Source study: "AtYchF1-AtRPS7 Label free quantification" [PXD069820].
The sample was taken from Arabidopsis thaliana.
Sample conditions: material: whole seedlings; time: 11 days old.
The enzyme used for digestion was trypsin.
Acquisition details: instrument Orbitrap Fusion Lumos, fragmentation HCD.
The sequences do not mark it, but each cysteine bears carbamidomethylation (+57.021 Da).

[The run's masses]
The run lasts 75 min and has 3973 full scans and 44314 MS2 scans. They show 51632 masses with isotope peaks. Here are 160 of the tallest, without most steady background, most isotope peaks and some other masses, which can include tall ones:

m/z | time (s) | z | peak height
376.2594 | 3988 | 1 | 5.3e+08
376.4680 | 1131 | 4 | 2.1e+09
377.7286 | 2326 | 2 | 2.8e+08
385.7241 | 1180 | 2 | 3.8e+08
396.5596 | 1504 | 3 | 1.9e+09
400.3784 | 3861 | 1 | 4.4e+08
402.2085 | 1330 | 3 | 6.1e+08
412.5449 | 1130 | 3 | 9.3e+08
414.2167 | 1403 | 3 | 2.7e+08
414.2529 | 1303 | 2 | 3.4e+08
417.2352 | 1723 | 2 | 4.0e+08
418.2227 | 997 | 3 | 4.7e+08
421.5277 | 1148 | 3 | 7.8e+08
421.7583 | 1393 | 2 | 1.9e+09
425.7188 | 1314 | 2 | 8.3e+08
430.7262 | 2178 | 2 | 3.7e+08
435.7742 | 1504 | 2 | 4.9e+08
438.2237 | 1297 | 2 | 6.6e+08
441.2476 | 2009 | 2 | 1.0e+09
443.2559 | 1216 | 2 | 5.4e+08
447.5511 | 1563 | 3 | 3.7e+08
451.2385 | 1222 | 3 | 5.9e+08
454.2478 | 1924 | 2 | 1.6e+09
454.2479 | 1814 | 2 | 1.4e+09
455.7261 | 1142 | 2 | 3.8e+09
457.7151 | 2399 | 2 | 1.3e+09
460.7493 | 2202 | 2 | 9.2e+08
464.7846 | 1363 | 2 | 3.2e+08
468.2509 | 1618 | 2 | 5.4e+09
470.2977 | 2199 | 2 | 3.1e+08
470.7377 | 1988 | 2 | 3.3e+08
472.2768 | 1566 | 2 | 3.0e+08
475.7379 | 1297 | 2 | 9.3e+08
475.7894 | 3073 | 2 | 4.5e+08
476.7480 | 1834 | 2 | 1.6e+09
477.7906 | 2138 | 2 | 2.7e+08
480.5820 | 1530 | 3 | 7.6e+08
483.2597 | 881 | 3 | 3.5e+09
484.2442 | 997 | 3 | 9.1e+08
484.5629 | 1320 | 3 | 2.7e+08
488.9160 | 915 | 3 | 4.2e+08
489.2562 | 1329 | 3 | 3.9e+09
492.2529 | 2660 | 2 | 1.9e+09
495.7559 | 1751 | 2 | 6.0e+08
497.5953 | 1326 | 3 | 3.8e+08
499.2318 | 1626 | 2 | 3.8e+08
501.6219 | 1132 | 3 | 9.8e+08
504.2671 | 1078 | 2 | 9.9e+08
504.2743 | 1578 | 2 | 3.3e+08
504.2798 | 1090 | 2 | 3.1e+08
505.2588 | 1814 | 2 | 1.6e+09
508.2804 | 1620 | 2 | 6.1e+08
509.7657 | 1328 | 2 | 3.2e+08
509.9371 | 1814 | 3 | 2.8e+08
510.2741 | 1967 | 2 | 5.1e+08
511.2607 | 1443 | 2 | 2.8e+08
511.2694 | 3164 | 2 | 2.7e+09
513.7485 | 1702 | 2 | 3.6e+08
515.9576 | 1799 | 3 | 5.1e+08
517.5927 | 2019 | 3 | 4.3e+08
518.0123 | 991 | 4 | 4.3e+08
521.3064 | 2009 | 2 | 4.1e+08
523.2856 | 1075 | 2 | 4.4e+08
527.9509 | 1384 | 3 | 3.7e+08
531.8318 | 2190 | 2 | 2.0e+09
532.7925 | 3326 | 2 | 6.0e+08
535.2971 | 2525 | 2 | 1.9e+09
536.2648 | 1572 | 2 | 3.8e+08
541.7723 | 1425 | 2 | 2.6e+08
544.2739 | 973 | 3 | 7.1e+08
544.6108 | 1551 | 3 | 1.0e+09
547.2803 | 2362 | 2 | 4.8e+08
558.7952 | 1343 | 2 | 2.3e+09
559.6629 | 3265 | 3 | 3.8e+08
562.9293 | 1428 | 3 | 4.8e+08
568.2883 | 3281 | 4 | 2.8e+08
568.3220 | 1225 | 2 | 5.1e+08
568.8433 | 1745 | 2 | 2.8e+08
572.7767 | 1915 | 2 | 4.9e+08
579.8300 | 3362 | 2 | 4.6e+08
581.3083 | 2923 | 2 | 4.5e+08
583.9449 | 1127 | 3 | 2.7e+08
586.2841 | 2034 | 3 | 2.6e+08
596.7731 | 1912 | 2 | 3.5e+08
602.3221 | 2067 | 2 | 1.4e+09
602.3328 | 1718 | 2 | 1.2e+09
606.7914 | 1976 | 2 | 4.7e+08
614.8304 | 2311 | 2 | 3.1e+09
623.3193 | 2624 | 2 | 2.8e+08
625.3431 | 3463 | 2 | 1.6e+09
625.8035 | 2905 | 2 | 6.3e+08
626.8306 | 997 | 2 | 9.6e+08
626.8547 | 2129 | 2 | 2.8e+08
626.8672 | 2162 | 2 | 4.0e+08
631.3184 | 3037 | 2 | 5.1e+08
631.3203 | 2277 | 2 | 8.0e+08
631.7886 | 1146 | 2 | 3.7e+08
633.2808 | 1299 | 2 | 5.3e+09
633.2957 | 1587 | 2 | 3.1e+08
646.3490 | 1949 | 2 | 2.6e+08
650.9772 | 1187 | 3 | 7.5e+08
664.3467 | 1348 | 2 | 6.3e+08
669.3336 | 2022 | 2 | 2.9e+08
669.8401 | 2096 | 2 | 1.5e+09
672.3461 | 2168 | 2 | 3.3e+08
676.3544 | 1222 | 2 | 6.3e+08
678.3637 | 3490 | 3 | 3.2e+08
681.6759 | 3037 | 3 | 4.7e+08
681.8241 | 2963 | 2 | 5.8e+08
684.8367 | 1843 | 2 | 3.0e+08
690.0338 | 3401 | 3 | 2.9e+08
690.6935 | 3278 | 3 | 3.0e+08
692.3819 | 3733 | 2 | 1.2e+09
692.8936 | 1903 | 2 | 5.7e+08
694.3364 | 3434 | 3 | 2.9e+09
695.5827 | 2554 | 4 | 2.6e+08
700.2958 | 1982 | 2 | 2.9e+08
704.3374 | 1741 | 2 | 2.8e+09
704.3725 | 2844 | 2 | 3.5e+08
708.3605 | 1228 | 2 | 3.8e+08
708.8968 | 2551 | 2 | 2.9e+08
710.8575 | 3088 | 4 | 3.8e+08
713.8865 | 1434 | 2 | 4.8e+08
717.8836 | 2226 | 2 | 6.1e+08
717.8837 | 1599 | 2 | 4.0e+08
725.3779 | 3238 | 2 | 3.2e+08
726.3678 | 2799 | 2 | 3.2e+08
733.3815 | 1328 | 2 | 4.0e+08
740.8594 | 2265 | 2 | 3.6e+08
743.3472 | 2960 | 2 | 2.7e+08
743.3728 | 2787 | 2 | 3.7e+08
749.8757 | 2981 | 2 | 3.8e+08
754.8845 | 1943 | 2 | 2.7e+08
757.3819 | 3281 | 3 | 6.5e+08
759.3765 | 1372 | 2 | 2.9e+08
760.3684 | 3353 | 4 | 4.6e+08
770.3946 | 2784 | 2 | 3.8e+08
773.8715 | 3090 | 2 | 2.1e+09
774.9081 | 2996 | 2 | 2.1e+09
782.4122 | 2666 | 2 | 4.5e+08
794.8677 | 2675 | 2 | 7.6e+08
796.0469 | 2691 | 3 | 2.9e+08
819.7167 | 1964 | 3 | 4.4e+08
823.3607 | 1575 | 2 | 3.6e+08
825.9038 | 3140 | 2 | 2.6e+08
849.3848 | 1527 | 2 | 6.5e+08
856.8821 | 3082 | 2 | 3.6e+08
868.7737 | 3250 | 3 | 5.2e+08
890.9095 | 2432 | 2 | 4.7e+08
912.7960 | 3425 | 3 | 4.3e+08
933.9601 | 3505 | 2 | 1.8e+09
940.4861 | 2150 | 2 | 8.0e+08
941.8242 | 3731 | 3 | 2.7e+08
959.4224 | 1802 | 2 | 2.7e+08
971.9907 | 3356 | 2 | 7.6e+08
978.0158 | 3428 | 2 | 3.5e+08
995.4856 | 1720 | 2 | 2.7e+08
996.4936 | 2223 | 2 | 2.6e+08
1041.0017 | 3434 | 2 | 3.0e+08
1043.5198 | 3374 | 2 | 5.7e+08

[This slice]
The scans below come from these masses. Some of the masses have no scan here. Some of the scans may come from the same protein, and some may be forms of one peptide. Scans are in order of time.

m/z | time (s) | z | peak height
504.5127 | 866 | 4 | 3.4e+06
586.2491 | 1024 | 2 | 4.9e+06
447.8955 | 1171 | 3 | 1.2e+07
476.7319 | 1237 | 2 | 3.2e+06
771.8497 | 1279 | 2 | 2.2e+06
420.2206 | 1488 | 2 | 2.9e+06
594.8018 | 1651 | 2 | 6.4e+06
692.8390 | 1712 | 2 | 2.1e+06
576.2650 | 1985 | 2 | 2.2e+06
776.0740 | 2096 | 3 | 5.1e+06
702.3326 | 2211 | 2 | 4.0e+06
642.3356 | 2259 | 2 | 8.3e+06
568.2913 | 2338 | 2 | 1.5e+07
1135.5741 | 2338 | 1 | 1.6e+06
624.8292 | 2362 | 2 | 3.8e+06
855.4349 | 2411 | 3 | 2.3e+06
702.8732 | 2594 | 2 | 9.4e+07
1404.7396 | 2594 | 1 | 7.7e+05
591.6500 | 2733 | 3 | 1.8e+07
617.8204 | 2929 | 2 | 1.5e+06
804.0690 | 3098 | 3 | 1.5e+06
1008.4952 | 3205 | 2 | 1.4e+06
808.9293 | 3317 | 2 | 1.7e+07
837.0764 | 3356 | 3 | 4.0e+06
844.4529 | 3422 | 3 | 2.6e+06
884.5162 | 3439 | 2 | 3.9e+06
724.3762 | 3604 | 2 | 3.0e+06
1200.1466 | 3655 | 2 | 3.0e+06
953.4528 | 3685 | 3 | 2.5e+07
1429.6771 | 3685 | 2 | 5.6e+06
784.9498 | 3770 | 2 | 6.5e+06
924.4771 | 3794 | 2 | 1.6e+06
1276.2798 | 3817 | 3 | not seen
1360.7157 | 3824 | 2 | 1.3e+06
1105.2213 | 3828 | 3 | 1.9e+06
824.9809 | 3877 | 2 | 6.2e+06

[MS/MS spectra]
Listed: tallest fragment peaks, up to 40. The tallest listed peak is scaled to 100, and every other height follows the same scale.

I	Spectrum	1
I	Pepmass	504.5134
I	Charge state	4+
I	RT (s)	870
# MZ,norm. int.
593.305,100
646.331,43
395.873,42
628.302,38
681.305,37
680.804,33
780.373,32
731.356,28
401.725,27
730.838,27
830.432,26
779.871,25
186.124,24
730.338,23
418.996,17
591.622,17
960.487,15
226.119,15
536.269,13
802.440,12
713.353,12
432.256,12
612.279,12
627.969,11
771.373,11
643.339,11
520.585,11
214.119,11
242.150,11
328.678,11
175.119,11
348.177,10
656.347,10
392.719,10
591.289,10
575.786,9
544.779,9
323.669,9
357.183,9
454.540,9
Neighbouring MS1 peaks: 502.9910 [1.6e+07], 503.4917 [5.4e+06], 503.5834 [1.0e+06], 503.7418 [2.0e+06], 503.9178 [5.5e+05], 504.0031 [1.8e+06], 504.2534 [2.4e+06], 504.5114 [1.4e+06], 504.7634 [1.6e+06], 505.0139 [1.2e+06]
Putative peptide: RKEESTVPQEGKPSWTR (fairly confident)
From: Histidine biosynthesis bifunctional protein hisIE, chloroplastic (HISN2, O82768)
Peaks accounted for: 593.305 (y(10)(2+)); 646.331 (y(5)); 395.873 (y(10)(3+)); 830.432 (b(7)); 960.487 (y(8)); 536.269 (y(9)-17(2+)); 802.440 (a(7)); 713.353 (b(6)-18); 175.119 (y(1)); 544.779 (y(9)(2+)); 323.669 (y(5)(2+)); 357.183 (b(6)-18(2+))

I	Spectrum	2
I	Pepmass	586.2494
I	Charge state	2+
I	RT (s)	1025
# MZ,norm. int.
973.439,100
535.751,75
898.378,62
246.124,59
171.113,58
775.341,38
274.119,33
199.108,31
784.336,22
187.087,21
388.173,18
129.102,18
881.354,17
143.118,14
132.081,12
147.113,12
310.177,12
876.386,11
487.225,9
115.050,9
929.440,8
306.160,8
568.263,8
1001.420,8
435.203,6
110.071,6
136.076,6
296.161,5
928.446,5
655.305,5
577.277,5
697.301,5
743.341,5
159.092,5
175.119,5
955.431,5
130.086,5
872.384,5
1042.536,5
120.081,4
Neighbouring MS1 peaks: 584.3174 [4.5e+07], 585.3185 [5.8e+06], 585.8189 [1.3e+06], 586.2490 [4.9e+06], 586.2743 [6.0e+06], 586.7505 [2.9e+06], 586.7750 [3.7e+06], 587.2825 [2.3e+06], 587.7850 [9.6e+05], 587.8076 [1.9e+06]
Putative peptide: SWNSEEEYK (confident)
From: DEAD-box ATP-dependent RNA helicase 38 (RH38, Q93ZG7)
Peaks accounted for: 898.378 (y(7)); 246.124 (a(2)); 274.119 (b(2)); 784.336 (y(6)); 129.102 (y(1)-18); 881.354 (y(7)-17); 147.113 (y(1)); 310.177 (y(2)); 568.263 (y(4)); 136.076 (Y immonium); 697.301 (y(5)); 159.092 (W immonium); 130.086 (y(1)-17)
Another precursor seems to contribute: TPPTPQDEMR (2+, m/z 586.27): 175.119 (y(1)); 199.108 (b(2)); 296.161 (b(3)); 306.160 (y(2)); 435.203 (y(3)); 775.341 (y(6)); 876.386 (y(7)); 973.439 (y(8))

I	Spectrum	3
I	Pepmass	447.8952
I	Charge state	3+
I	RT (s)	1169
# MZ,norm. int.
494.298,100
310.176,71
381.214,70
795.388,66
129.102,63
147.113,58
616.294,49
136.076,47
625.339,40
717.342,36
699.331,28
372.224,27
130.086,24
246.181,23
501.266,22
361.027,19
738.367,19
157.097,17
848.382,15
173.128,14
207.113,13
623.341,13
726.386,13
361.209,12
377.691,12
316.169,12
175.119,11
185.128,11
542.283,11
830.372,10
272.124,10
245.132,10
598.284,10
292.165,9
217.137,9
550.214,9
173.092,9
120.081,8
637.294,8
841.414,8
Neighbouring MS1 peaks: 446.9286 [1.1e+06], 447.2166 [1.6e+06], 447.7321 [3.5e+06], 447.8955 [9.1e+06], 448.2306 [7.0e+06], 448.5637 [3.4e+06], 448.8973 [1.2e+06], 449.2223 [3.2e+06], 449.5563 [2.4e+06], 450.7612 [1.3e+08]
Putative peptide: KTAAEDTMLAYK (tentative) or KTAAEDTMIAYK (tentative)
These differ only by I and L, which have the same mass.
From: 14-3-3-like protein G-BOX factor 14 lambda (GRF6, P48349) (or a close relative)
Fragments explained for the first candidate: 494.298 (y(4)); 310.176 (y(2)); 381.214 (y(3)); 129.102 (y(1)-18); 147.113 (y(1)); 616.294 (b(6)); 136.076 (Y immonium); 625.339 (y(5)); 717.342 (b(7)); 699.331 (b(7)-18); 372.224 (b(4)); 130.086 (y(1)-17); 501.266 (b(5)); 848.382 (b(8)); 726.386 (y(6)); 316.169 (int MLA); 185.128 (int LA); 830.372 (b(8)-18); 245.132 (int ML); 598.284 (b(11)(2+)); 292.165 (y(2)-18); 217.137 (int ML-28); 173.092 (int TA); 841.414 (y(7))
Another precursor seems to contribute: VGDYVDVK (2+, m/z 447.73): 157.097 (b(2)); 246.181 (y(2)); 272.124 (b(3)); 361.209 (y(3)); 623.341 (y(5)); 738.367 (y(6)); 795.388 (y(7))

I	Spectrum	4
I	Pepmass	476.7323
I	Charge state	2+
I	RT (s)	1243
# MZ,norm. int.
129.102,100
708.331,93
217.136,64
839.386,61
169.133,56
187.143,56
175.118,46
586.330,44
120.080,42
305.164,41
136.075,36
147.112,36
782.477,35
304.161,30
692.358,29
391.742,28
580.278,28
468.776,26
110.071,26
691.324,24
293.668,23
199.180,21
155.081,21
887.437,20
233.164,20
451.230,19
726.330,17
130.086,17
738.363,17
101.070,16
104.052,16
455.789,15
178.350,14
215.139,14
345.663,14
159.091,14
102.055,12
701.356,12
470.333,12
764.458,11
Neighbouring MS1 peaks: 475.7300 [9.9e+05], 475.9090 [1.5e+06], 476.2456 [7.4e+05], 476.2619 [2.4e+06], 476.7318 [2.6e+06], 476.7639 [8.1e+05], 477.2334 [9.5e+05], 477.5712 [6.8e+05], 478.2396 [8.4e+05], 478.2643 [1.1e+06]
Putative peptide: IMQEFER (confident)
From: Vacuolar protein sorting-associated protein 2 homolog 1 (VPS2.1, Q9SKI2)
Peaks accounted for: 708.331 (y(5)); 217.136 (a(2)); 175.118 (y(1)); 120.080 (F immonium); 304.161 (y(2)); 580.278 (y(4)); 451.230 (y(3)); 101.070 (Q immonium); 104.052 (M immonium); 345.663 (y(5)-18(2+)); 102.055 (E immonium)

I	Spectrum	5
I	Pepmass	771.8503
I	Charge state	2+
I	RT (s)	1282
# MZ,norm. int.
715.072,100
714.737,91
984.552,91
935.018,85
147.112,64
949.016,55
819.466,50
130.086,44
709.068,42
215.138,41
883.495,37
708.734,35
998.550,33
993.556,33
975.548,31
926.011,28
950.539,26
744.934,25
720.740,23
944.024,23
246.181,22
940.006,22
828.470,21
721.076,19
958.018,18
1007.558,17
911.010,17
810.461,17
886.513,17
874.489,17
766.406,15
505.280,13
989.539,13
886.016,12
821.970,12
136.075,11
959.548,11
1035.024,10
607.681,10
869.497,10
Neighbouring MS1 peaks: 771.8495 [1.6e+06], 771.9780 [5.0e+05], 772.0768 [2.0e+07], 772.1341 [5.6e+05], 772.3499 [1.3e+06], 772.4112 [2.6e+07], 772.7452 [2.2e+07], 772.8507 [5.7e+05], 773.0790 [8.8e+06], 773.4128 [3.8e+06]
Putative peptide: unassigned

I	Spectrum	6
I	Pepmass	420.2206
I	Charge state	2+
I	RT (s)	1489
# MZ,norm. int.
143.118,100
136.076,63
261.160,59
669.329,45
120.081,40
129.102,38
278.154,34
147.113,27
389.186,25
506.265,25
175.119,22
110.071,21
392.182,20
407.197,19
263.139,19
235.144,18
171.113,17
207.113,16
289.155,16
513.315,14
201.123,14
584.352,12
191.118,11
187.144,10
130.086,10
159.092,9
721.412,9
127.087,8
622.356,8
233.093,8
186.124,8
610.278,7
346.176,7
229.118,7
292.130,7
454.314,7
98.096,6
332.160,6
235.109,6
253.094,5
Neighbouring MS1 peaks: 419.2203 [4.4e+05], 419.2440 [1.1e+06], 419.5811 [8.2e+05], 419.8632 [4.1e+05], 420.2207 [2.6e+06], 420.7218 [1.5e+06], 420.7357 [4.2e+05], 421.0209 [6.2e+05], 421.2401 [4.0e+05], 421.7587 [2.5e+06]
Putative peptide: GLYVEMK (confident)
From: DEAD-box ATP-dependent RNA helicase 38 (RH38, Q93ZG7)
Peaks accounted for: 143.118 (a(2)); 136.076 (Y immonium); 669.329 (y(5)); 129.102 (y(1)-18); 278.154 (y(2)); 147.113 (y(1)); 389.186 (y(3)-18); 506.265 (y(4)); 392.182 (int YVE); 407.197 (y(3)); 263.139 (int YV); 235.144 (int YV-28); 171.113 (b(2)); 201.123 (int VE-28); 130.086 (y(1)-17); 229.118 (int VE)

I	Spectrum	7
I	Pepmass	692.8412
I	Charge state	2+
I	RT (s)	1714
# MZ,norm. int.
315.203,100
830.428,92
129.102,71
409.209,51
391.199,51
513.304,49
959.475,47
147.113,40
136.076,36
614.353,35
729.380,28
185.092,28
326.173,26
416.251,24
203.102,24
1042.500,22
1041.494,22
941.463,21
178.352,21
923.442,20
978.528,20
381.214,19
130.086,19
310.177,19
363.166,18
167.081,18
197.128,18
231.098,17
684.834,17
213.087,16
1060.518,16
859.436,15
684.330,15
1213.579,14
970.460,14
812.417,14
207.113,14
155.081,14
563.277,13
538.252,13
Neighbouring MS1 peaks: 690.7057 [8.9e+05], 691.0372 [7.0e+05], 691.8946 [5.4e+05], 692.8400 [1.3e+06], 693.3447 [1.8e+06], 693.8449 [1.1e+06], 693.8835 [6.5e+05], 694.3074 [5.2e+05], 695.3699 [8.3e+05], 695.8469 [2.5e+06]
Putative peptide: [+43.0058]-KTAAEDTMIAYK (tentative) or K[+43.0058]TAAEDTMLAYK (doubtful) or [+43.0058]-KTAAEDTMLAYK (doubtful)
From: 14-3-3-like protein G-BOX factor 14 lambda (GRF6, P48349) (or a close relative)
Fragments explained for the first candidate: 129.102 (y(1)-18); 147.113 (y(1)); 136.076 (Y immonium); 1042.500 (y(9) M+1); 1041.494 (y(9)); 381.214 (y(3)); 130.086 (y(1)-17); 310.177 (y(2)); 684.834 (parent-17(2+) M+1); 684.330 (parent-17(2+)); 1213.579 (y(11)); 970.460 (y(8))

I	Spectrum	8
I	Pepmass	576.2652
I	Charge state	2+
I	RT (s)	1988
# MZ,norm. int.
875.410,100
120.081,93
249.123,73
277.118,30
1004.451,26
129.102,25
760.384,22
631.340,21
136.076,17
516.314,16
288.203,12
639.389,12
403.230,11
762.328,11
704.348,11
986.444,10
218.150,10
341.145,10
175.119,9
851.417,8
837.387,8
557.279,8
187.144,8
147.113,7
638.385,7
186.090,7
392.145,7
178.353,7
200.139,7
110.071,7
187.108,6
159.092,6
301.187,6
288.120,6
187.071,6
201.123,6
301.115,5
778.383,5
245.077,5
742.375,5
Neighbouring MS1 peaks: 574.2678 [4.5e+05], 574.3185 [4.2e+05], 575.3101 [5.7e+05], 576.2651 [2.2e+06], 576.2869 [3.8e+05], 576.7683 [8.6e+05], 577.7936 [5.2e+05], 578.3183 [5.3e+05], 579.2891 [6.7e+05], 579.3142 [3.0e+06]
Putative peptide: [+43.0058]-AGEFFSSAHR (doubtful)
From: V-type proton ATPase subunit a3 (VHA-a3, Q8W4S4), if the peptide is right
Peaks accounted for: 120.081 (F immonium); 704.348 (y(6)); 175.119 (y(1)); 851.417 (y(7)); 557.279 (y(5)); 110.071 (H immonium); 301.115 (b(3))

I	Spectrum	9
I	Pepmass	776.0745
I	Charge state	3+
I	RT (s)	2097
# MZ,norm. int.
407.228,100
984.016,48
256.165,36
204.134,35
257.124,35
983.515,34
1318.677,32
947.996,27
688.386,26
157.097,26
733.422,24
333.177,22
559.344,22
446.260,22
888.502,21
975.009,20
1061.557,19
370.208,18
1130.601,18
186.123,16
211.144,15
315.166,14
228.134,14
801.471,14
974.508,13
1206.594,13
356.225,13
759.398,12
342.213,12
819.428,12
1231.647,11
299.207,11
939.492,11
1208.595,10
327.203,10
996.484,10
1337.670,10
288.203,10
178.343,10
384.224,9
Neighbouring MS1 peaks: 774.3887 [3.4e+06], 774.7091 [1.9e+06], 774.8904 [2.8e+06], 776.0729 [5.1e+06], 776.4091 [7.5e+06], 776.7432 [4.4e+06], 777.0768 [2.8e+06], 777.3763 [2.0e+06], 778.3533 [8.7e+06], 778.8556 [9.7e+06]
Putative peptide: unassigned

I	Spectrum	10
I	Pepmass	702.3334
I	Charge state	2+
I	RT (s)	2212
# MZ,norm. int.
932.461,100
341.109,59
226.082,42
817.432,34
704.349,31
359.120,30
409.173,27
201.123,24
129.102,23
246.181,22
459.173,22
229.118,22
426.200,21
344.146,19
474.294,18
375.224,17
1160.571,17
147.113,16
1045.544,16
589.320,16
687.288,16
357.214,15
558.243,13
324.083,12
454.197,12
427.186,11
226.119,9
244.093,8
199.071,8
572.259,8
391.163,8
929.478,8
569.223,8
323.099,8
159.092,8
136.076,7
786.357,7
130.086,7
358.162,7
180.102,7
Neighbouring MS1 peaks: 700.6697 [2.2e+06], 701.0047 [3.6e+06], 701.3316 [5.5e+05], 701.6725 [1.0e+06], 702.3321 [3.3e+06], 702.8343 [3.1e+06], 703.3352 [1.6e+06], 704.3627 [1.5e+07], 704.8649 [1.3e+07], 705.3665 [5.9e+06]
Putative peptide: ENDIDLDDVEVK (confident)
From: V-type proton ATPase subunit a3 (VHA-a3, Q8W4S4) (or a close relative)
Peaks accounted for: 932.461 (y(8)); 341.109 (b(3)-18); 226.082 (b(2)-18); 817.432 (y(7)); 704.349 (y(6)); 359.120 (b(3)); 201.123 (int DI-28); 129.102 (y(1)-18); 246.181 (y(2)); 459.173 (int DLDD); 229.118 (int DI); 344.146 (int DID); 474.294 (y(4)); 375.224 (y(3)); 1160.571 (y(10)); 147.113 (y(1)); 1045.544 (y(9)); 589.320 (y(5)); 357.214 (y(3)-18); 454.197 (b(4)-18); 244.093 (b(2)); 569.223 (b(5)-18); 130.086 (y(1)-17)

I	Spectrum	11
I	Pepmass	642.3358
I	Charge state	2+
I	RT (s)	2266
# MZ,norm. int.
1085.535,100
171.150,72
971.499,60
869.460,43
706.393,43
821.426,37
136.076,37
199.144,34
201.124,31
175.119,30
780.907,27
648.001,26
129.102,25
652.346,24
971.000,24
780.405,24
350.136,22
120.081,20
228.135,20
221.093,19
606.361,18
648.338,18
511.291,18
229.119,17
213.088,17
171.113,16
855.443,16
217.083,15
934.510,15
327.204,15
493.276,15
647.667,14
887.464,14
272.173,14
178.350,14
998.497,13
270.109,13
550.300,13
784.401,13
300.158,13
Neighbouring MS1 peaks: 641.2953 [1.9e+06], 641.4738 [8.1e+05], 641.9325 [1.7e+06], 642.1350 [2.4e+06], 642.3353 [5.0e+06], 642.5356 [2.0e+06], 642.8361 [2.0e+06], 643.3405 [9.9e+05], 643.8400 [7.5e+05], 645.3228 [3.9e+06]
Putative peptide: VVSEYGVEFVR (confident)
From: Probable beta-D-xylosidase 6 (BXL6, Q9LXA8)
Peaks accounted for: 1085.535 (y(9)); 171.150 (a(2)); 869.460 (y(7)); 706.393 (y(6)); 136.076 (Y immonium); 199.144 (b(2)); 175.119 (y(1)); 350.136 (int EYG); 120.081 (F immonium); 998.497 (y(8)); 550.300 (y(4))

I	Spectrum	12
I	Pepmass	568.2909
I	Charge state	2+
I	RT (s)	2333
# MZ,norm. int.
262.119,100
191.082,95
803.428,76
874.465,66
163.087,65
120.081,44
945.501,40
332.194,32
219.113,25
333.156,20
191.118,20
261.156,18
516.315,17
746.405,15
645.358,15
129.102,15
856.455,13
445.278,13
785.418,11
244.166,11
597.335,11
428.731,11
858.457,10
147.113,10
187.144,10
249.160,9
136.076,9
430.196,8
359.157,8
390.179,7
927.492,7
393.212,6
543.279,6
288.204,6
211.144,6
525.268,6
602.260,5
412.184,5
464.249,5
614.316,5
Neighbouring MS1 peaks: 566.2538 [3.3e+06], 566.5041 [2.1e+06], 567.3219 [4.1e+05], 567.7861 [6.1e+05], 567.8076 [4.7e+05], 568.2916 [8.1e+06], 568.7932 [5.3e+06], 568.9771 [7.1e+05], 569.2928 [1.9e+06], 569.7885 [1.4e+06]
Putative peptide: [+43.0058]-FAAGTEAIANK (fairly confident)
From: Phosphoglycerate kinase 1, chloroplastic (PGK1, Q9LD57)
Peaks accounted for: 262.119 (b(2)); 191.082 (b(1)); 803.428 (y(8)); 874.465 (y(9)); 163.087 (a(1)); 120.081 (F immonium); 945.501 (y(10)); 332.194 (y(3)); 333.156 (b(3)); 261.156 (y(2)); 516.315 (y(5)); 746.405 (y(7)); 645.358 (y(6)); 129.102 (y(1)-18); 856.455 (y(9)-18); 445.278 (y(4)); 785.418 (y(8)-18); 428.731 (y(9)-18(2+)); 147.113 (y(1)); 359.157 (int AGTE); 390.179 (b(4)); 927.492 (y(10)-18); 393.212 (y(8)-18(2+)); 602.260 (b(6)-18); 464.249 (y(10)-18(2+))

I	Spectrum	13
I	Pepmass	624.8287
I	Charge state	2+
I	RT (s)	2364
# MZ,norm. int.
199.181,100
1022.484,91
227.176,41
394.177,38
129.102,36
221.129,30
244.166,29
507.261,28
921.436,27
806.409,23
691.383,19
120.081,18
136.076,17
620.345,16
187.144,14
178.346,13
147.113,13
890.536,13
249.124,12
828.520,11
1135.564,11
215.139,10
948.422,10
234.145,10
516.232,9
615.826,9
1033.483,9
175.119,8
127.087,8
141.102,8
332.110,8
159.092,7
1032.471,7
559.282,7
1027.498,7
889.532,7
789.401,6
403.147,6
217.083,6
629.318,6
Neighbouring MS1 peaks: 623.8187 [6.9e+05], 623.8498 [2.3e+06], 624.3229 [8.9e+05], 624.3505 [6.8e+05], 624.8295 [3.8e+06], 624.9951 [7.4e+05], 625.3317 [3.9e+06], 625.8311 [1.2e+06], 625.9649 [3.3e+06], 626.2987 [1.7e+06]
Putative peptide: LLTDDALLCSK (confident)
From: Histidine biosynthesis bifunctional protein hisIE, chloroplastic (HISN2, O82768)
Peaks accounted for: 199.181 (a(2)); 1022.484 (y(9)); 227.176 (b(2)); 394.177 (y(3)); 129.102 (y(1)-18); 507.261 (y(4)); 921.436 (y(8)); 806.409 (y(7)); 691.383 (y(6)); 620.345 (y(5)); 187.144 (int LT-28); 147.113 (y(1)); 1135.564 (y(10)); 215.139 (int LT); 234.145 (y(2)); 615.826 (parent-18(2+)); 332.110 (int TDD); 559.282 (y(10)-18(2+)); 403.147 (int TDDA); 217.083 (int TD); 629.318 (b(6))

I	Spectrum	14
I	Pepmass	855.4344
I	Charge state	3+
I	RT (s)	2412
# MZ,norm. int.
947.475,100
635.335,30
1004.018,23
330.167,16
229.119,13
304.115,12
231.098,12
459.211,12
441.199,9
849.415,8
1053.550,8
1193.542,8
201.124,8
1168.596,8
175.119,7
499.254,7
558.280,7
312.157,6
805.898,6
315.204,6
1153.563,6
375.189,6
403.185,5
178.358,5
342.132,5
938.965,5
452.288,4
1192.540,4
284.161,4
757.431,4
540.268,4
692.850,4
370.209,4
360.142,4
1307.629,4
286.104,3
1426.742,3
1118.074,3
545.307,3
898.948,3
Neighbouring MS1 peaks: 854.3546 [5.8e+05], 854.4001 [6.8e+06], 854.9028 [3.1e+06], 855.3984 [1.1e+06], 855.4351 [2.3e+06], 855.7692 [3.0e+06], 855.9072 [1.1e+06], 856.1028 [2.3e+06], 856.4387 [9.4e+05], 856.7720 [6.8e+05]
Putative peptide: VETEVIPVSPEDVPNREEQLER (confident)
From: Plastidial pyruvate kinase 2 (PKP2, Q9FLW9)
Peaks accounted for: 947.475 (y(16)(2+)); 635.335 (y(10)(2+)); 1004.018 (y(17)(2+)); 330.167 (b(3)); 229.119 (b(2)); 231.098 (int ET); 459.211 (b(4)); 441.199 (b(4)-18); 849.415 (y(14)(2+)); 1053.550 (y(18)(2+)); 201.124 (a(2)); 1168.596 (y(20)(2+)); 175.119 (y(1)); 558.280 (b(5)); 312.157 (b(3)-18); 805.898 (y(13)(2+)); 1153.563 (y(9)-17); 342.132 (int PED); 938.965 (y(16)-17(2+)); 284.161 (int PVS); 540.268 (b(5)-18); 692.850 (y(11)(2+)); 360.142 (int ETE); 1118.074 (y(19)(2+)); 545.307 (y(4)); 898.948 (y(15)(2+))

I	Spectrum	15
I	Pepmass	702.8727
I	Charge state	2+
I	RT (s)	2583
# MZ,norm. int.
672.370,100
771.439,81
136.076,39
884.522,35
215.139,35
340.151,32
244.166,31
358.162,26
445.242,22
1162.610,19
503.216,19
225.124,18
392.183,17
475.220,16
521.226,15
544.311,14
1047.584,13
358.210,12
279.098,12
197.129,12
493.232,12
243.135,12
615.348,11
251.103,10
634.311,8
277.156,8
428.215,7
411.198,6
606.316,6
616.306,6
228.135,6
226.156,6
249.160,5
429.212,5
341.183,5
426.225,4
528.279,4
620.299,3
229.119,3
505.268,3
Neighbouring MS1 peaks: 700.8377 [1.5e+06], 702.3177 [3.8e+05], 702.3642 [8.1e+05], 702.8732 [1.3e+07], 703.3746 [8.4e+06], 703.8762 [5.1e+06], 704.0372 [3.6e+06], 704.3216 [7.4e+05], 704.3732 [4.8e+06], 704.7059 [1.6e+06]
Putative peptide: ELDYLVGAVSNPK (confident)
From: Phosphoglycerate kinase 1, chloroplastic (PGK1, Q9LD57) (or a close relative)
Peaks accounted for: 672.370 (y(7)); 771.439 (y(8)); 136.076 (Y immonium); 884.522 (y(9)); 215.139 (a(2)); 340.151 (b(3)-18); 244.166 (y(2)); 358.162 (b(3)); 445.242 (y(4)); 1162.610 (y(11)); 503.216 (b(4)-18); 225.124 (b(2)-18); 392.183 (int LDY); 521.226 (b(4)); 544.311 (y(5)); 1047.584 (y(10)); 358.210 (y(3)); 279.098 (int DY); 493.232 (a(4)); 243.135 (b(2)); 615.348 (y(6)); 251.103 (int DY-28); 634.311 (b(5)); 277.156 (int YL); 428.215 (y(4)-17); 606.316 (a(5)); 616.306 (b(5)-18); 228.135 (int VGA); 226.156 (y(2)-18); 249.160 (int YL-28); 341.183 (y(3)-17); 229.119 (int LD); 505.268 (int LDYL)

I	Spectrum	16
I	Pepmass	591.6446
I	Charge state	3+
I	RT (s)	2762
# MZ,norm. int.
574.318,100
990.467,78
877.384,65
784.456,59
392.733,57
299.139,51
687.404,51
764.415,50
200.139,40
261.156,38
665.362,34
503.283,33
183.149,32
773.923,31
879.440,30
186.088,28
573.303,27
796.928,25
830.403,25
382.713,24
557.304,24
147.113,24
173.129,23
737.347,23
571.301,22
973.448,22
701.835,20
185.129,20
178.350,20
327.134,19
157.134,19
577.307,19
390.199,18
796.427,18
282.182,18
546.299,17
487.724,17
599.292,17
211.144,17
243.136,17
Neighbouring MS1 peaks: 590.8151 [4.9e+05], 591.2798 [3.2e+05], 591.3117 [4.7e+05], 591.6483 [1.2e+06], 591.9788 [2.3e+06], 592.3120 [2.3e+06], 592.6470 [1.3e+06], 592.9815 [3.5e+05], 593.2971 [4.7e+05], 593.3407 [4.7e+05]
Putative peptide: DNTIAIMLDTKGPEVR (tentative) or YYEIILVDPAHNAVR (doubtful)
Different peptides fit this precursor.
From: Plastidial pyruvate kinase 2 (PKP2, Q9FLW9), if the peptide is right
Fragments explained for the first candidate: 665.362 (y(12)(2+)); 573.303 (y(10)(2+)); 557.304 (y(5))

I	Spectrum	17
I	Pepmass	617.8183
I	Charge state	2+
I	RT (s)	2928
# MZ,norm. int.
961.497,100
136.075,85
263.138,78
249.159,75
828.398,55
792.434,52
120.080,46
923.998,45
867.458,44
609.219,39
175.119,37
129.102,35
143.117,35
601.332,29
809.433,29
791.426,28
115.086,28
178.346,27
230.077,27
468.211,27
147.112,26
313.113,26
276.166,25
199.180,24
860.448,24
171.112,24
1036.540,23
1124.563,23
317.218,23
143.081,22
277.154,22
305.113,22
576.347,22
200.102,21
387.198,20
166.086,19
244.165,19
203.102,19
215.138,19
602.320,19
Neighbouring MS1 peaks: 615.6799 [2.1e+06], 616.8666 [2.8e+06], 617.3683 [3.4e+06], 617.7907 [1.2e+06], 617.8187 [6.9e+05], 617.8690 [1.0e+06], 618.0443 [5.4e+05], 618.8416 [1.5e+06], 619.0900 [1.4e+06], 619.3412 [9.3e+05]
Putative peptide: DNTIAIMLDTK (fairly confident)
From: Plastidial pyruvate kinase 2 (PKP2, Q9FLW9)
Peaks accounted for: 129.102 (y(1)-18); 791.426 (y(7)); 230.077 (b(2)); 147.112 (y(1)); 313.113 (b(3)-18)

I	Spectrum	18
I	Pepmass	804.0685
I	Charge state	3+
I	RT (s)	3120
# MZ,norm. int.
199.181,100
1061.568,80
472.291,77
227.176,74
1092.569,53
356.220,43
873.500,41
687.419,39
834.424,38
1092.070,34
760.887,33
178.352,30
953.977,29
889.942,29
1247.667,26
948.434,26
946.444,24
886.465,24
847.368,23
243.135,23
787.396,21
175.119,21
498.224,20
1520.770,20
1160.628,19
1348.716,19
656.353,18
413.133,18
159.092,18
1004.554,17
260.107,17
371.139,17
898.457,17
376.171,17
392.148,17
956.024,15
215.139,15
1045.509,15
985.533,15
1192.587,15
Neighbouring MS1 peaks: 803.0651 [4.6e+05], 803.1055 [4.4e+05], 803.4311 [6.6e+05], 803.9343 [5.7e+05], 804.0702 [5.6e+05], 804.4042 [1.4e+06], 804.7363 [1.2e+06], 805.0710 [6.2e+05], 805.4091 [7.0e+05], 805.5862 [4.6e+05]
Putative peptide: LLEMQQFGDTSVGMWSKPTVR (confident)
From: Plastidial pyruvate kinase 2 (PKP2, Q9FLW9)
Peaks accounted for: 199.181 (a(2)); 1061.568 (y(9)); 472.291 (y(4)); 227.176 (b(2)); 356.220 (b(3)); 873.500 (y(7)); 687.419 (y(6)); 834.424 (y(15)(2+)); 760.887 (y(14)(2+)); 953.977 (y(17)-17(2+)); 889.942 (y(16)-17(2+)); 1247.667 (y(11)); 243.135 (int LE); 175.119 (y(1)); 1520.770 (y(14)); 1160.628 (y(10)); 1348.716 (y(12)); 159.092 (W immonium); 1004.554 (y(8)); 260.107 (int MQ); 898.457 (y(16)(2+)); 215.139 (int LE-28)

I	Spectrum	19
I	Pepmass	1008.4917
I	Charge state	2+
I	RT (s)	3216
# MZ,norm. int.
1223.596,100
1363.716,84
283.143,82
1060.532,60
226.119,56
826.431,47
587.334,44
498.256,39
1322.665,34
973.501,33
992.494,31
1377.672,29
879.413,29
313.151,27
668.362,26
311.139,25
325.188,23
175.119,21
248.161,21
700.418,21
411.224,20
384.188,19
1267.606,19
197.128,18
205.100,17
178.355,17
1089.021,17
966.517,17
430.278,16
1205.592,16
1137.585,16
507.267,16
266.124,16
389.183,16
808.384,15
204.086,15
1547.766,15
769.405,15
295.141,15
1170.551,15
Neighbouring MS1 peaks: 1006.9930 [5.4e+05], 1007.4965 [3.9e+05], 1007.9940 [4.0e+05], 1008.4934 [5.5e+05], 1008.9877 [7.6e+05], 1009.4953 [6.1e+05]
Putative peptide: FYTGPQVYSFGTGLSYTK (confident)
From: Probable beta-D-xylosidase 6 (BXL6, Q9LXA8)
Peaks accounted for: 1223.596 (y(11)); 283.143 (a(2)); 1060.532 (y(10)); 226.119 (int PQ); 826.431 (y(8)); 498.256 (y(4)); 1322.665 (y(12)); 973.501 (y(9)); 668.362 (y(6)); 311.139 (b(2)); 325.188 (int PQV); 248.161 (y(2)); 411.224 (y(3)); 384.188 (a(3)); 1205.592 (y(11)-18); 1547.766 (y(14)); 769.405 (y(7))

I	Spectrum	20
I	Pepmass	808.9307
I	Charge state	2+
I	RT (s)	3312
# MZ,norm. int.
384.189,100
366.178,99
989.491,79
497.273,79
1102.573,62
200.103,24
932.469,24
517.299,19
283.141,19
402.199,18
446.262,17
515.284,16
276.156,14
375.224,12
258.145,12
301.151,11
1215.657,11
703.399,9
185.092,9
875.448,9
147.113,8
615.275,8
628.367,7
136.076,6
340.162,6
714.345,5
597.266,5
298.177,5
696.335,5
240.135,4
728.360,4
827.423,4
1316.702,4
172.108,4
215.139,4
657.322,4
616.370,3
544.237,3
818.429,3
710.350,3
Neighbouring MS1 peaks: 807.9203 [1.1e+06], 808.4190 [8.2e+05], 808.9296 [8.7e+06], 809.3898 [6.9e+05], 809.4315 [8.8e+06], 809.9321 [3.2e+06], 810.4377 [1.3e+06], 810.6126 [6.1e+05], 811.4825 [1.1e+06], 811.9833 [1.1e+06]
Putative peptide: [+43.0058]-GVTTIIGGGDSVAAVEK (fairly confident)
From: Phosphoglycerate kinase 1, chloroplastic (PGK1, Q9LD57) (or a close relative)
Peaks accounted for: 384.189 (b(4)-18); 989.491 (y(11)); 497.273 (b(5)-18); 1102.573 (y(12)); 200.103 (b(2)); 932.469 (y(10)); 517.299 (y(5)); 283.141 (b(3)-18); 402.199 (b(4)); 446.262 (y(4)); 515.284 (b(5)); 276.156 (y(2)); 375.224 (y(3)); 258.145 (y(2)-18); 301.151 (b(3)); 1215.657 (y(13)); 703.399 (y(7)); 875.448 (y(9)); 147.113 (y(1)); 628.367 (b(6)); 1316.702 (y(14)); 172.108 (a(2)); 215.139 (int TI); 616.370 (y(6)); 818.429 (y(8))

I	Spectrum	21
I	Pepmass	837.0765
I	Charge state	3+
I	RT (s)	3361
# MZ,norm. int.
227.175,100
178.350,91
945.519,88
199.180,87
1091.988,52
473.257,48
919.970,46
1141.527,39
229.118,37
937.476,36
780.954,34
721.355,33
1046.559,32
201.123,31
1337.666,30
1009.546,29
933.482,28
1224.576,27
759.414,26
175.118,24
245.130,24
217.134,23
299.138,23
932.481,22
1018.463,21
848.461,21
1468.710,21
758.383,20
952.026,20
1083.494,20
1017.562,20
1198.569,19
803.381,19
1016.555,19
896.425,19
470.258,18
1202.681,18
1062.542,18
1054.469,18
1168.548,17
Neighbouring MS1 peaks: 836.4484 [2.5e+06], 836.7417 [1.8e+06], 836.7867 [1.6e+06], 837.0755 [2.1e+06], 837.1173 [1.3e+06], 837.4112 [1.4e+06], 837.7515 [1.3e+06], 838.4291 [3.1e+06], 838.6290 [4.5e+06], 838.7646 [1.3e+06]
Putative peptide: ILVFDEADHMLATDGFRDDSLK picked at isotope +1 (fairly confident)
From: DEAD-box ATP-dependent RNA helicase 38 (RH38, Q93ZG7)
Peaks accounted for: 227.175 (b(2)); 199.180 (a(2)); 1091.988 (y(19)(2+)); 1141.527 (y(20)(2+)); 937.476 (y(8)); 1337.666 (y(12)); 1224.576 (y(11)); 1018.463 (y(18)(2+)); 1468.710 (y(13)); 1083.494 (y(19)-17(2+)); 803.381 (y(14)(2+)); 896.425 (y(16)(2+))

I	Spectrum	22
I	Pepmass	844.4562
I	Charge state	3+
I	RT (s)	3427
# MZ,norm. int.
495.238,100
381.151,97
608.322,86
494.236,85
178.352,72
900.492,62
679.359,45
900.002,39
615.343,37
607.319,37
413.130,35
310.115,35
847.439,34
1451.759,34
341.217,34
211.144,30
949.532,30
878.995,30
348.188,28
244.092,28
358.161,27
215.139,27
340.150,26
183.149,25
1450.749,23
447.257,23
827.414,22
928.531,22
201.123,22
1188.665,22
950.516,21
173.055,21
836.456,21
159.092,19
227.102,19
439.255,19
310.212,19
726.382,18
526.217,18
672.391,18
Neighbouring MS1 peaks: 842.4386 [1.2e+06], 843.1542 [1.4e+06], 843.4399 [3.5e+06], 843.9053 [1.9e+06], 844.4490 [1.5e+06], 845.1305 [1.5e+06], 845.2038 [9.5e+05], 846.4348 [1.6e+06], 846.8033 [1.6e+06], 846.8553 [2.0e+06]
Putative peptide: ELDYLVGAVSNPK[+43.0058]RPFAAIVGGSK (doubtful)
From: Phosphoglycerate kinase 1, chloroplastic (PGK1, Q9LD57) (or a close relative), if the peptide is right
Peaks accounted for: 900.002 (y(18)(2+)); 949.532 (y(19)(2+)); 348.188 (y(4)); 358.161 (b(3)); 215.139 (a(2)); 340.150 (b(3)-18); 447.257 (y(5)); 928.531 (y(10)-18)

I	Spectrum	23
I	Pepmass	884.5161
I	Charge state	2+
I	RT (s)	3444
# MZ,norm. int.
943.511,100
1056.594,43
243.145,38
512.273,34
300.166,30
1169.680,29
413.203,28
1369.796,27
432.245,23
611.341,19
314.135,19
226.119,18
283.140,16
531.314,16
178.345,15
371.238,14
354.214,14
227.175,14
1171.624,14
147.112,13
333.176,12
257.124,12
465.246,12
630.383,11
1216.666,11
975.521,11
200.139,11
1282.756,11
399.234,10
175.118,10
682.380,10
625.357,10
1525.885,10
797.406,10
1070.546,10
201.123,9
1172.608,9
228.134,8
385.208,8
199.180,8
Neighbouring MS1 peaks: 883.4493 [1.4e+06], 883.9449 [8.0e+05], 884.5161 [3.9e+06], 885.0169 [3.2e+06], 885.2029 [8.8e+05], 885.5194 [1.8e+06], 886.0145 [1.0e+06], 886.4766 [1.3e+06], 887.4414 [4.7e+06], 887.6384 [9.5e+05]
Putative peptide: AK[+43.0058]GVSLLLPTDVVVADK (fairly confident)
From: Phosphoglycerate kinase 1, chloroplastic (PGK1, Q9LD57)
Peaks accounted for: 943.511 (y(9)); 1056.594 (y(10)); 243.145 (b(2)); 512.273 (int PTDVV); 300.166 (b(3)); 1169.680 (y(11)); 413.203 (int PTDV); 1369.796 (y(13)); 432.245 (y(4)); 611.341 (int PTDVVV); 314.135 (int PTD); 226.119 (b(2)-17); 283.140 (b(3)-17); 531.314 (y(5)); 371.238 (a(4)); 227.175 (int LL); 147.112 (y(1)); 333.176 (y(3)); 630.383 (y(6)); 1282.756 (y(12)); 399.234 (b(4)); 1525.885 (y(15)); 201.123 (int SL); 385.208 (int VVAD); 199.180 (int LL-28)

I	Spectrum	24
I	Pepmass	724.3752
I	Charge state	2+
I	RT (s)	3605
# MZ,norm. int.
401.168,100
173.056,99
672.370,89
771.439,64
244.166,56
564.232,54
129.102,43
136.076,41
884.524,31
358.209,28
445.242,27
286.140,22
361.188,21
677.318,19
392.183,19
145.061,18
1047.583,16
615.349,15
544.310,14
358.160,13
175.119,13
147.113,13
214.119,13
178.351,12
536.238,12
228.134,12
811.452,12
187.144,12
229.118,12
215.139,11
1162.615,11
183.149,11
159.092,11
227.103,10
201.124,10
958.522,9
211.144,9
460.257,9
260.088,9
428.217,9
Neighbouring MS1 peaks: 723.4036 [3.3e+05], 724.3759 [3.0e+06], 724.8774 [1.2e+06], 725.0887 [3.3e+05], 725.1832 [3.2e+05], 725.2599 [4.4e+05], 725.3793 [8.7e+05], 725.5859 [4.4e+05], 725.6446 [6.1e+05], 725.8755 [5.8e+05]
Against scan 15, this peptide measures about 43.00 Da heavier. Shared peaks include that scan's y(4), y(5), y(6), y(7), y(8), y(9), y(10) and y(11). Shifted by that mass: scan 15's b(2) to 286.140, b(3) to 401.168, b(4) to 564.232, b(5) to 677.318.
Putative peptide: [+43.0058]-ELDYLVGAVSNPK (fairly confident)
From: Phosphoglycerate kinase 1, chloroplastic (PGK1, Q9LD57) (or a close relative)
Peaks accounted for: 401.168 (b(3)); 173.056 (b(1)); 672.370 (y(7)); 771.439 (y(8)); 244.166 (y(2)); 564.232 (b(4)); 129.102 (y(1)-18); 136.076 (Y immonium); 884.524 (y(9)); 358.209 (y(3)); 445.242 (y(4)); 286.140 (b(2)); 677.318 (b(5)); 392.183 (int LDY); 145.061 (a(1)); 1047.583 (y(10)); 615.349 (y(6)); 544.310 (y(5)); 147.113 (y(1)); 536.238 (a(4)); 228.134 (int VGA); 229.118 (int LD); 1162.615 (y(11)); 201.124 (int LD-28); 428.217 (y(4)-17)

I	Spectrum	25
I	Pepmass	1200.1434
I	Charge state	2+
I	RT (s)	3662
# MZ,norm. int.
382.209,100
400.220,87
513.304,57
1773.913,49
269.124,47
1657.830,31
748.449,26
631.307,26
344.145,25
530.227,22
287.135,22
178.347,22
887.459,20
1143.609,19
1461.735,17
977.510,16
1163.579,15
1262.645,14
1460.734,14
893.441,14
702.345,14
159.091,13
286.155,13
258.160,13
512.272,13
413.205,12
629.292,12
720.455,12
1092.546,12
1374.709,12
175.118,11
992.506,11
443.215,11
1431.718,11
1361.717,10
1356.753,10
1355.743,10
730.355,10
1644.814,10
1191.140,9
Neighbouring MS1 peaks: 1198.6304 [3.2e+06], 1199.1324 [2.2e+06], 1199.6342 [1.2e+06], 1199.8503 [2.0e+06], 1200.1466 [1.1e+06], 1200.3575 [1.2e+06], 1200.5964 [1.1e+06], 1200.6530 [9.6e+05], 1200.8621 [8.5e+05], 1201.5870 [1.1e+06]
Putative peptide: [+43.0058]-GVSLLLPTDVVVADKFAPDANSK (fairly confident)
From: Phosphoglycerate kinase 1, chloroplastic (PGK1, Q9LD57)
Peaks accounted for: 382.209 (b(4)-18); 400.220 (b(4)); 513.304 (b(5)); 1773.913 (y(17)); 269.124 (b(3)-18); 631.307 (y(6)); 287.135 (b(3)); 887.459 (y(17)(2+)); 977.510 (y(9)); 1163.579 (y(11)); 1262.645 (y(12)); 702.345 (y(7)); 512.272 (int PTDVV); 413.205 (int PTDV); 1092.546 (y(10)); 1361.717 (y(13)); 1191.140 (parent-18(2+))

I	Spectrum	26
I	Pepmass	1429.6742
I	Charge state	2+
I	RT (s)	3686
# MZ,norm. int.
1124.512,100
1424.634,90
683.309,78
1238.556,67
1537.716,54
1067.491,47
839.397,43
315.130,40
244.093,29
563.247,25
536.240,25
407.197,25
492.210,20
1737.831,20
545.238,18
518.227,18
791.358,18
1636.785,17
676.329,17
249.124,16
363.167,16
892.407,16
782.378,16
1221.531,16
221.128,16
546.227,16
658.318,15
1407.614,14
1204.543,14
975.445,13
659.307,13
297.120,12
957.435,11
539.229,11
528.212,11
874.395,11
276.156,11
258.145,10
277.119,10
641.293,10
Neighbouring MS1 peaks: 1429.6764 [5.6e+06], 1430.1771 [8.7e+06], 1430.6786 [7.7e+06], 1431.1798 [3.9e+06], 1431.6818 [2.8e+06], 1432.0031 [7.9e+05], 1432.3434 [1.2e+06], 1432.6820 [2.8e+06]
Putative peptide: TFNEALDTTQTVIWNGPMGVFEMEK (confident)
From: Phosphoglycerate kinase 1, chloroplastic (PGK1, Q9LD57)
Peaks accounted for: 1124.512 (y(10)); 1424.634 (y(12)); 683.309 (y(5)); 1238.556 (y(11)); 1537.716 (y(13)); 1067.491 (y(9)); 839.397 (y(7)); 315.130 (int NEA); 244.093 (int NE); 563.247 (b(5)); 536.240 (y(4)); 407.197 (y(3)); 492.210 (b(4)); 1737.831 (y(15)); 545.238 (b(5)-18); 518.227 (y(4)-18); 791.358 (b(7)); 1636.785 (y(14)); 676.329 (b(6)); 249.124 (b(2)); 363.167 (b(3)); 892.407 (b(8)); 782.378 (y(6)); 1221.531 (y(11)-17); 221.128 (a(2)); 658.318 (b(6)-18); 1407.614 (y(12)-17); 1204.543 (b(11)-18); 975.445 (b(9)-18); 659.307 (b(6)-17); 297.120 (int NEA-18); 874.395 (b(8)-18); 276.156 (y(2)); 258.145 (y(2)-18); 277.119 (int FE)

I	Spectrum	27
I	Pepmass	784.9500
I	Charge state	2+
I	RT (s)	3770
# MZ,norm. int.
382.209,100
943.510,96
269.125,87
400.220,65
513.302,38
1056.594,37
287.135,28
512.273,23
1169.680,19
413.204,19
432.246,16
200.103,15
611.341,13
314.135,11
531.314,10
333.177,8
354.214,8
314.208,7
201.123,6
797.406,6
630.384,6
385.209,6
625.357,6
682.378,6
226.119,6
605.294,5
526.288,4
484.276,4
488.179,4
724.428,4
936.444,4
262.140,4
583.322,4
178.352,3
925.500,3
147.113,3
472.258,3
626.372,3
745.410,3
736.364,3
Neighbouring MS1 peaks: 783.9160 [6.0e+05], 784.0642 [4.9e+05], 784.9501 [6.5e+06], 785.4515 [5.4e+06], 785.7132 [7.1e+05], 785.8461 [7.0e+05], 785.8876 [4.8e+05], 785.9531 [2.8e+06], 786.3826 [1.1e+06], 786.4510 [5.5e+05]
Relative to scan 23, the neutral mass is about 199.13 Da lighter. Shared peaks include scan 23's y(1), y(3), y(4), y(5), y(6), y(9), y(10) and y(11). Shifted by that mass: scan 23's b(4) to 200.103 (b(2) here).
Putative peptide: [+43.0058]-GVSLLLPTDVVVADK (fairly confident)
From: Phosphoglycerate kinase 1, chloroplastic (PGK1, Q9LD57)
Peaks accounted for: 382.209 (b(4)-18); 943.510 (y(9)); 269.125 (b(3)-18); 400.220 (b(4)); 513.302 (b(5)); 1056.594 (y(10)); 287.135 (b(3)); 512.273 (int PTDVV); 1169.680 (y(11)); 413.204 (int PTDV); 432.246 (y(4)); 200.103 (b(2)); 611.341 (int PTDVVV); 314.135 (int PTD); 531.314 (y(5)); 333.177 (y(3)); 314.208 (int SLL); 201.123 (int SL); 630.384 (y(6)); 385.209 (int VVAD); 262.140 (y(2)); 925.500 (y(9)-18); 147.113 (y(1)); 472.258 (y(9)(2+)); 745.410 (y(7))

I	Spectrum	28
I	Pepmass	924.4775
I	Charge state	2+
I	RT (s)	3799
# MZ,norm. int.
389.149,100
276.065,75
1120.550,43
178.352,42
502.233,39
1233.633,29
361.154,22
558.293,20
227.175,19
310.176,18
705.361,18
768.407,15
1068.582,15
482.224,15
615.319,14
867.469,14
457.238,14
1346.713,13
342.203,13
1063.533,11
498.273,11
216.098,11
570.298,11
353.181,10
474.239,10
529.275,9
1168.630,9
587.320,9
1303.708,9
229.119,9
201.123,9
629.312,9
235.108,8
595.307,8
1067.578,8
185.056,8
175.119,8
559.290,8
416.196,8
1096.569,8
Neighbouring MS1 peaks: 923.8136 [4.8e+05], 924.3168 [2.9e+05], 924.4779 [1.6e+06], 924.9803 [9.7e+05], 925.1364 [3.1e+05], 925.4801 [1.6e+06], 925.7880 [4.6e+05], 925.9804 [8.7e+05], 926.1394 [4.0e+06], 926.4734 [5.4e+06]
Putative peptide: CDILLLGGGMIFTFYK (confident)
From: Phosphoglycerate kinase 1, chloroplastic (PGK1, Q9LD57) (or a close relative)
Peaks accounted for: 389.149 (b(3)); 276.065 (b(2)); 1120.550 (y(10)); 502.233 (b(4)); 1233.633 (y(11)); 361.154 (a(3)); 558.293 (y(4)); 227.175 (int IL); 310.176 (y(2)); 705.361 (y(5)); 615.319 (b(5)); 1346.713 (y(12)); 342.203 (int DIL); 1063.533 (y(9)); 474.239 (a(4)); 587.320 (a(5)); 229.119 (int DI); 201.123 (int DI-28)

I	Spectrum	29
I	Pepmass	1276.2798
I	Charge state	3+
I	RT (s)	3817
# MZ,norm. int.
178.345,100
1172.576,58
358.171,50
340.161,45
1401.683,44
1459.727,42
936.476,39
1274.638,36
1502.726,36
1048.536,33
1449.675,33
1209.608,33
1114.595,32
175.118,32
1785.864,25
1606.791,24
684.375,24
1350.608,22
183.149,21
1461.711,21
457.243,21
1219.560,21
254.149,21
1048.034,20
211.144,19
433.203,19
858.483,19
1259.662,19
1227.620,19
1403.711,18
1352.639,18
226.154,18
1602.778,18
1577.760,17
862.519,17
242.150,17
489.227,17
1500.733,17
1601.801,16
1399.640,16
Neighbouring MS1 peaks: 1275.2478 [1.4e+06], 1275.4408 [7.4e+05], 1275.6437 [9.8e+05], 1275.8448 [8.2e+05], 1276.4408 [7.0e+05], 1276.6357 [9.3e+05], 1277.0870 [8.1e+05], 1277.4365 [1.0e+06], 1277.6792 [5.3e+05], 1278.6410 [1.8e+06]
Putative peptide: LAEQAERYEEMVQFMEQLVTGATPAEELTVEER (fairly confident)
From: 14-3-3-like protein G-BOX factor 14 lambda (GRF6, P48349)
Peaks accounted for: 1172.576 (y(10)); 1401.683 (y(13)); 1502.726 (y(14)); 1449.675 (b(12)); 175.118 (y(1)); 1350.608 (b(11)); 1219.560 (b(10)); 433.203 (y(3)); 1601.801 (y(15))

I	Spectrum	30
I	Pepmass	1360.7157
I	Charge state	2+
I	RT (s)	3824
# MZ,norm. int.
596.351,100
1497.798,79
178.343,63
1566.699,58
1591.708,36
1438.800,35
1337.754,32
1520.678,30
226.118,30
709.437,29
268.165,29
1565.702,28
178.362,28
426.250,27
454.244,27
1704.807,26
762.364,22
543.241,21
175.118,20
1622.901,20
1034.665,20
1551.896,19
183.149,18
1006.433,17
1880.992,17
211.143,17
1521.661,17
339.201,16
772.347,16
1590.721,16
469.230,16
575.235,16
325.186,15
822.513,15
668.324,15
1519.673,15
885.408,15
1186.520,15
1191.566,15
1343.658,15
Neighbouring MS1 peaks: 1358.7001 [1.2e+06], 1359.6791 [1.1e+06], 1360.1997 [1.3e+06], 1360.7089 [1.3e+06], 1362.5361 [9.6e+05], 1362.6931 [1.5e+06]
Putative peptide: GDLGAELPIEEVPILQEEIINLCR (tentative)
From: Plastidial pyruvate kinase 2 (PKP2, Q9FLW9), if the peptide is right
Peaks accounted for: 1497.798 (y(12)); 543.241 (b(6)); 175.118 (y(1))

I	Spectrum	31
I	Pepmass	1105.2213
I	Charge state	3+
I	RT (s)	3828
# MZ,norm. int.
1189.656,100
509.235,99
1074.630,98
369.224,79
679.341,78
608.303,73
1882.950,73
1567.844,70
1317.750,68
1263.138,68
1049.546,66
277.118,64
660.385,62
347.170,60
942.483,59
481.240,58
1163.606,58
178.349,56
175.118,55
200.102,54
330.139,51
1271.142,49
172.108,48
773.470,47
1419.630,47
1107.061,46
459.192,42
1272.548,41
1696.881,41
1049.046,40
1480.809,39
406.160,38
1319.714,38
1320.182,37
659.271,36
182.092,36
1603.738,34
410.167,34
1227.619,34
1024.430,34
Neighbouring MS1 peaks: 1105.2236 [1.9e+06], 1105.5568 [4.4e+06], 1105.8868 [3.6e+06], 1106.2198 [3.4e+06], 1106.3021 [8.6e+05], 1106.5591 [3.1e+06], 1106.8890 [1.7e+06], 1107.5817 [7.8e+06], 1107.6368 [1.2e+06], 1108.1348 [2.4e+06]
Putative peptide: QAFEEAIAELDTLGEESYKDSTLIMQLLR (confident)
From: 14-3-3-like protein G-BOX factor 14 lambda (GRF6, P48349) (or a close relative)
Peaks accounted for: 1189.656 (y(10)); 1074.630 (y(9)); 1882.950 (y(16)); 1567.844 (y(13)); 1317.750 (y(11)); 1263.138 (y(22)(2+)); 1049.546 (y(18)(2+) M+1); 277.118 (int FE); 660.385 (y(5)); 347.170 (b(3)); 175.118 (y(1)); 200.102 (b(2)); 172.108 (a(2)); 773.470 (y(6)); 1696.881 (y(14)); 1049.046 (y(18)(2+)); 1480.809 (y(12)); 406.160 (int FEE); 659.271 (b(6)-17); 182.092 (b(2)-18); 1227.619 (y(21)(2+))

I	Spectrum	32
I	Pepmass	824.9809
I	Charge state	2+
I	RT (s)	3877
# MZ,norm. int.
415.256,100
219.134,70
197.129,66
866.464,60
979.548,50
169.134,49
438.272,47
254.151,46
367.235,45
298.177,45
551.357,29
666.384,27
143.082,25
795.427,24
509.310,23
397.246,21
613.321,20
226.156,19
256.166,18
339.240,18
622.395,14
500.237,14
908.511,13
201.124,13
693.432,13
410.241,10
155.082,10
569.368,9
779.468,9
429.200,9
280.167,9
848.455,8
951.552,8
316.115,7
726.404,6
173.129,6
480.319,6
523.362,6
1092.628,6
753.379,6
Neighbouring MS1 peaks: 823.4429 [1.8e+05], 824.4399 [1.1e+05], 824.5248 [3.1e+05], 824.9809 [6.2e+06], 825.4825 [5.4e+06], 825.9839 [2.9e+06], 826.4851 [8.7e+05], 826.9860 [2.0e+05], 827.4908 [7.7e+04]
Putative peptide: [+43.0058]-VLPGVIALDEAIPVTV (fairly confident)
From: Phosphoglycerate kinase 1, chloroplastic (PGK1, Q9LD57)
Peaks accounted for: 415.256 (y(4)); 219.134 (y(2)); 438.272 (int PGVIA); 254.151 (int PGV); 367.235 (int LPGV); 298.177 (int PVT); 551.357 (int PGVIAL); 143.082 (b(1)); 509.310 (b(5)); 397.246 (y(4)-18); 256.166 (b(2)); 622.395 (b(6)); 201.124 (y(2)-18); 693.432 (b(7)); 410.241 (b(4)); 429.200 (int ALDE); 280.167 (int PVT-18); 316.115 (int DEA)

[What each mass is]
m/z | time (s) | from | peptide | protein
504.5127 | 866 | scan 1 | RKEESTVPQEGKPSWTR | HISN2
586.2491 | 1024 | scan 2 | SWNSEEEYK | RH38
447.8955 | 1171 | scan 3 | KTAAEDTMLAYK (I or L uncertain) | GRF6 (or a close relative)
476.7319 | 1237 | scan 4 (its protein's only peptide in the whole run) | IMQEFER | VPS2.1 (rests on one peptide)
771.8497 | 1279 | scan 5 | unassigned | -
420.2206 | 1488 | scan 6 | GLYVEMK | RH38
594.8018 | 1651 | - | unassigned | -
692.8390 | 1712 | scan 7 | [+43.0058]-KTAAEDTMIAYK (site uncertain) | GRF6 (or a close relative)
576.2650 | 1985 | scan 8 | [+43.0058]-AGEFFSSAHR (only a guess) | VHA-a3, if the peptide is right
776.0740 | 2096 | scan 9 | unassigned | -
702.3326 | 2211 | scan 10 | ENDIDLDDVEVK | VHA-a3 (or a close relative)
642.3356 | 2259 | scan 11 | VVSEYGVEFVR | BXL6
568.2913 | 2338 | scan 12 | [+43.0058]-FAAGTEAIANK | PGK1
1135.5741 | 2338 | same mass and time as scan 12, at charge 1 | [+43.0058]-FAAGTEAIANK | PGK1
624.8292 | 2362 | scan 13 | LLTDDALLCSK | HISN2
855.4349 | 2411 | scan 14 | VETEVIPVSPEDVPNREEQLER | PKP2
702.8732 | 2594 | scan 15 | ELDYLVGAVSNPK | PGK1 (or a close relative)
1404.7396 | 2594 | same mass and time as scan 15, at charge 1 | ELDYLVGAVSNPK | PGK1 (or a close relative)
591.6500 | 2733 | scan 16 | DNTIAIMLDTKGPEVR (uncertain) | PKP2, if the peptide is right
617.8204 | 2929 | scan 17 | DNTIAIMLDTK | PKP2
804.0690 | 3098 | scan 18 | LLEMQQFGDTSVGMWSKPTVR | PKP2
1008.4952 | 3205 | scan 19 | FYTGPQVYSFGTGLSYTK | BXL6
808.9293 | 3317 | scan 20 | [+43.0058]-GVTTIIGGGDSVAAVEK | PGK1 (or a close relative)
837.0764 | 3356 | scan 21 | ILVFDEADHMLATDGFRDDSLK picked at isotope +1 | RH38
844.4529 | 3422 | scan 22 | ELDYLVGAVSNPK[+43.0058]RPFAAIVGGSK (only a guess) | PGK1 (or a close relative), if the peptide is right
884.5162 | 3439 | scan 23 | AK[+43.0058]GVSLLLPTDVVVADK | PGK1
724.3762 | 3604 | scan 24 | [+43.0058]-ELDYLVGAVSNPK | PGK1 (or a close relative)
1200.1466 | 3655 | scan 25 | [+43.0058]-GVSLLLPTDVVVADKFAPDANSK | PGK1
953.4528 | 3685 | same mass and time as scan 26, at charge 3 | TFNEALDTTQTVIWNGPMGVFEMEK | PGK1
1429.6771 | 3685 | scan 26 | TFNEALDTTQTVIWNGPMGVFEMEK | PGK1
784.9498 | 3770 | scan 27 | [+43.0058]-GVSLLLPTDVVVADK | PGK1
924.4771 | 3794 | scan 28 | CDILLLGGGMIFTFYK | PGK1 (or a close relative)
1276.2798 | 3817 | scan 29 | LAEQAERYEEMVQFMEQLVTGATPAEELTVEER | GRF6
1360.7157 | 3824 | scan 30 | GDLGAELPIEEVPILQEEIINLCR (uncertain) | PKP2, if the peptide is right
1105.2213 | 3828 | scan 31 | QAFEEAIAELDTLGEESYKDSTLIMQLLR | GRF6 (or a close relative)
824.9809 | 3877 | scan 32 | [+43.0058]-VLPGVIALDEAIPVTV | PGK1

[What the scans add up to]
- Scans 1 and 13: 2 peptides of Histidine biosynthesis bifunctional protein hisIE, chloroplastic (HISN2, O82768). These scans cover residues 186-202 and 204-214 of its 281 residues.
- Scans 2, 6 and 21: 3 peptides of DEAD-box ATP-dependent RNA helicase 38 (RH38, Q93ZG7). These scans cover residues 105-111, 241-262 and 477-485 of its 496 residues.
- Scans 3, 7, 29 and 31: 4 peptides of 14-3-3-like protein G-BOX factor 14 lambda (GRF6, P48349). These scans cover residues 16-48, 148-159 and 203-231 of its 248 residues. 3 of the peptides could also come from a close relative.
- Scans 11 and 19: 2 peptides of Probable beta-D-xylosidase 6 (BXL6, Q9LXA8). These scans cover residues 178-188 and 630-647 of its 792 residues.
- Scans 12, 15, 20, 23, 24, 25, 26, 27, 28 and 32: 9 peptides of Phosphoglycerate kinase 1, chloroplastic (PGK1, Q9LD57). These scans cover residues 254-266, 292-307, 335-359, 382-417, 425-441 and 466-481 of its 481 residues. 3 of the peptides could also come from a close relative. Scan 22 may belong here too.
- Scans 14, 17 and 18: 3 peptides of Plastidial pyruvate kinase 2 (PKP2, Q9FLW9). These scans cover residues 67-109 and 167-177 of its 579 residues. Scans 16 and 30 may belong here too.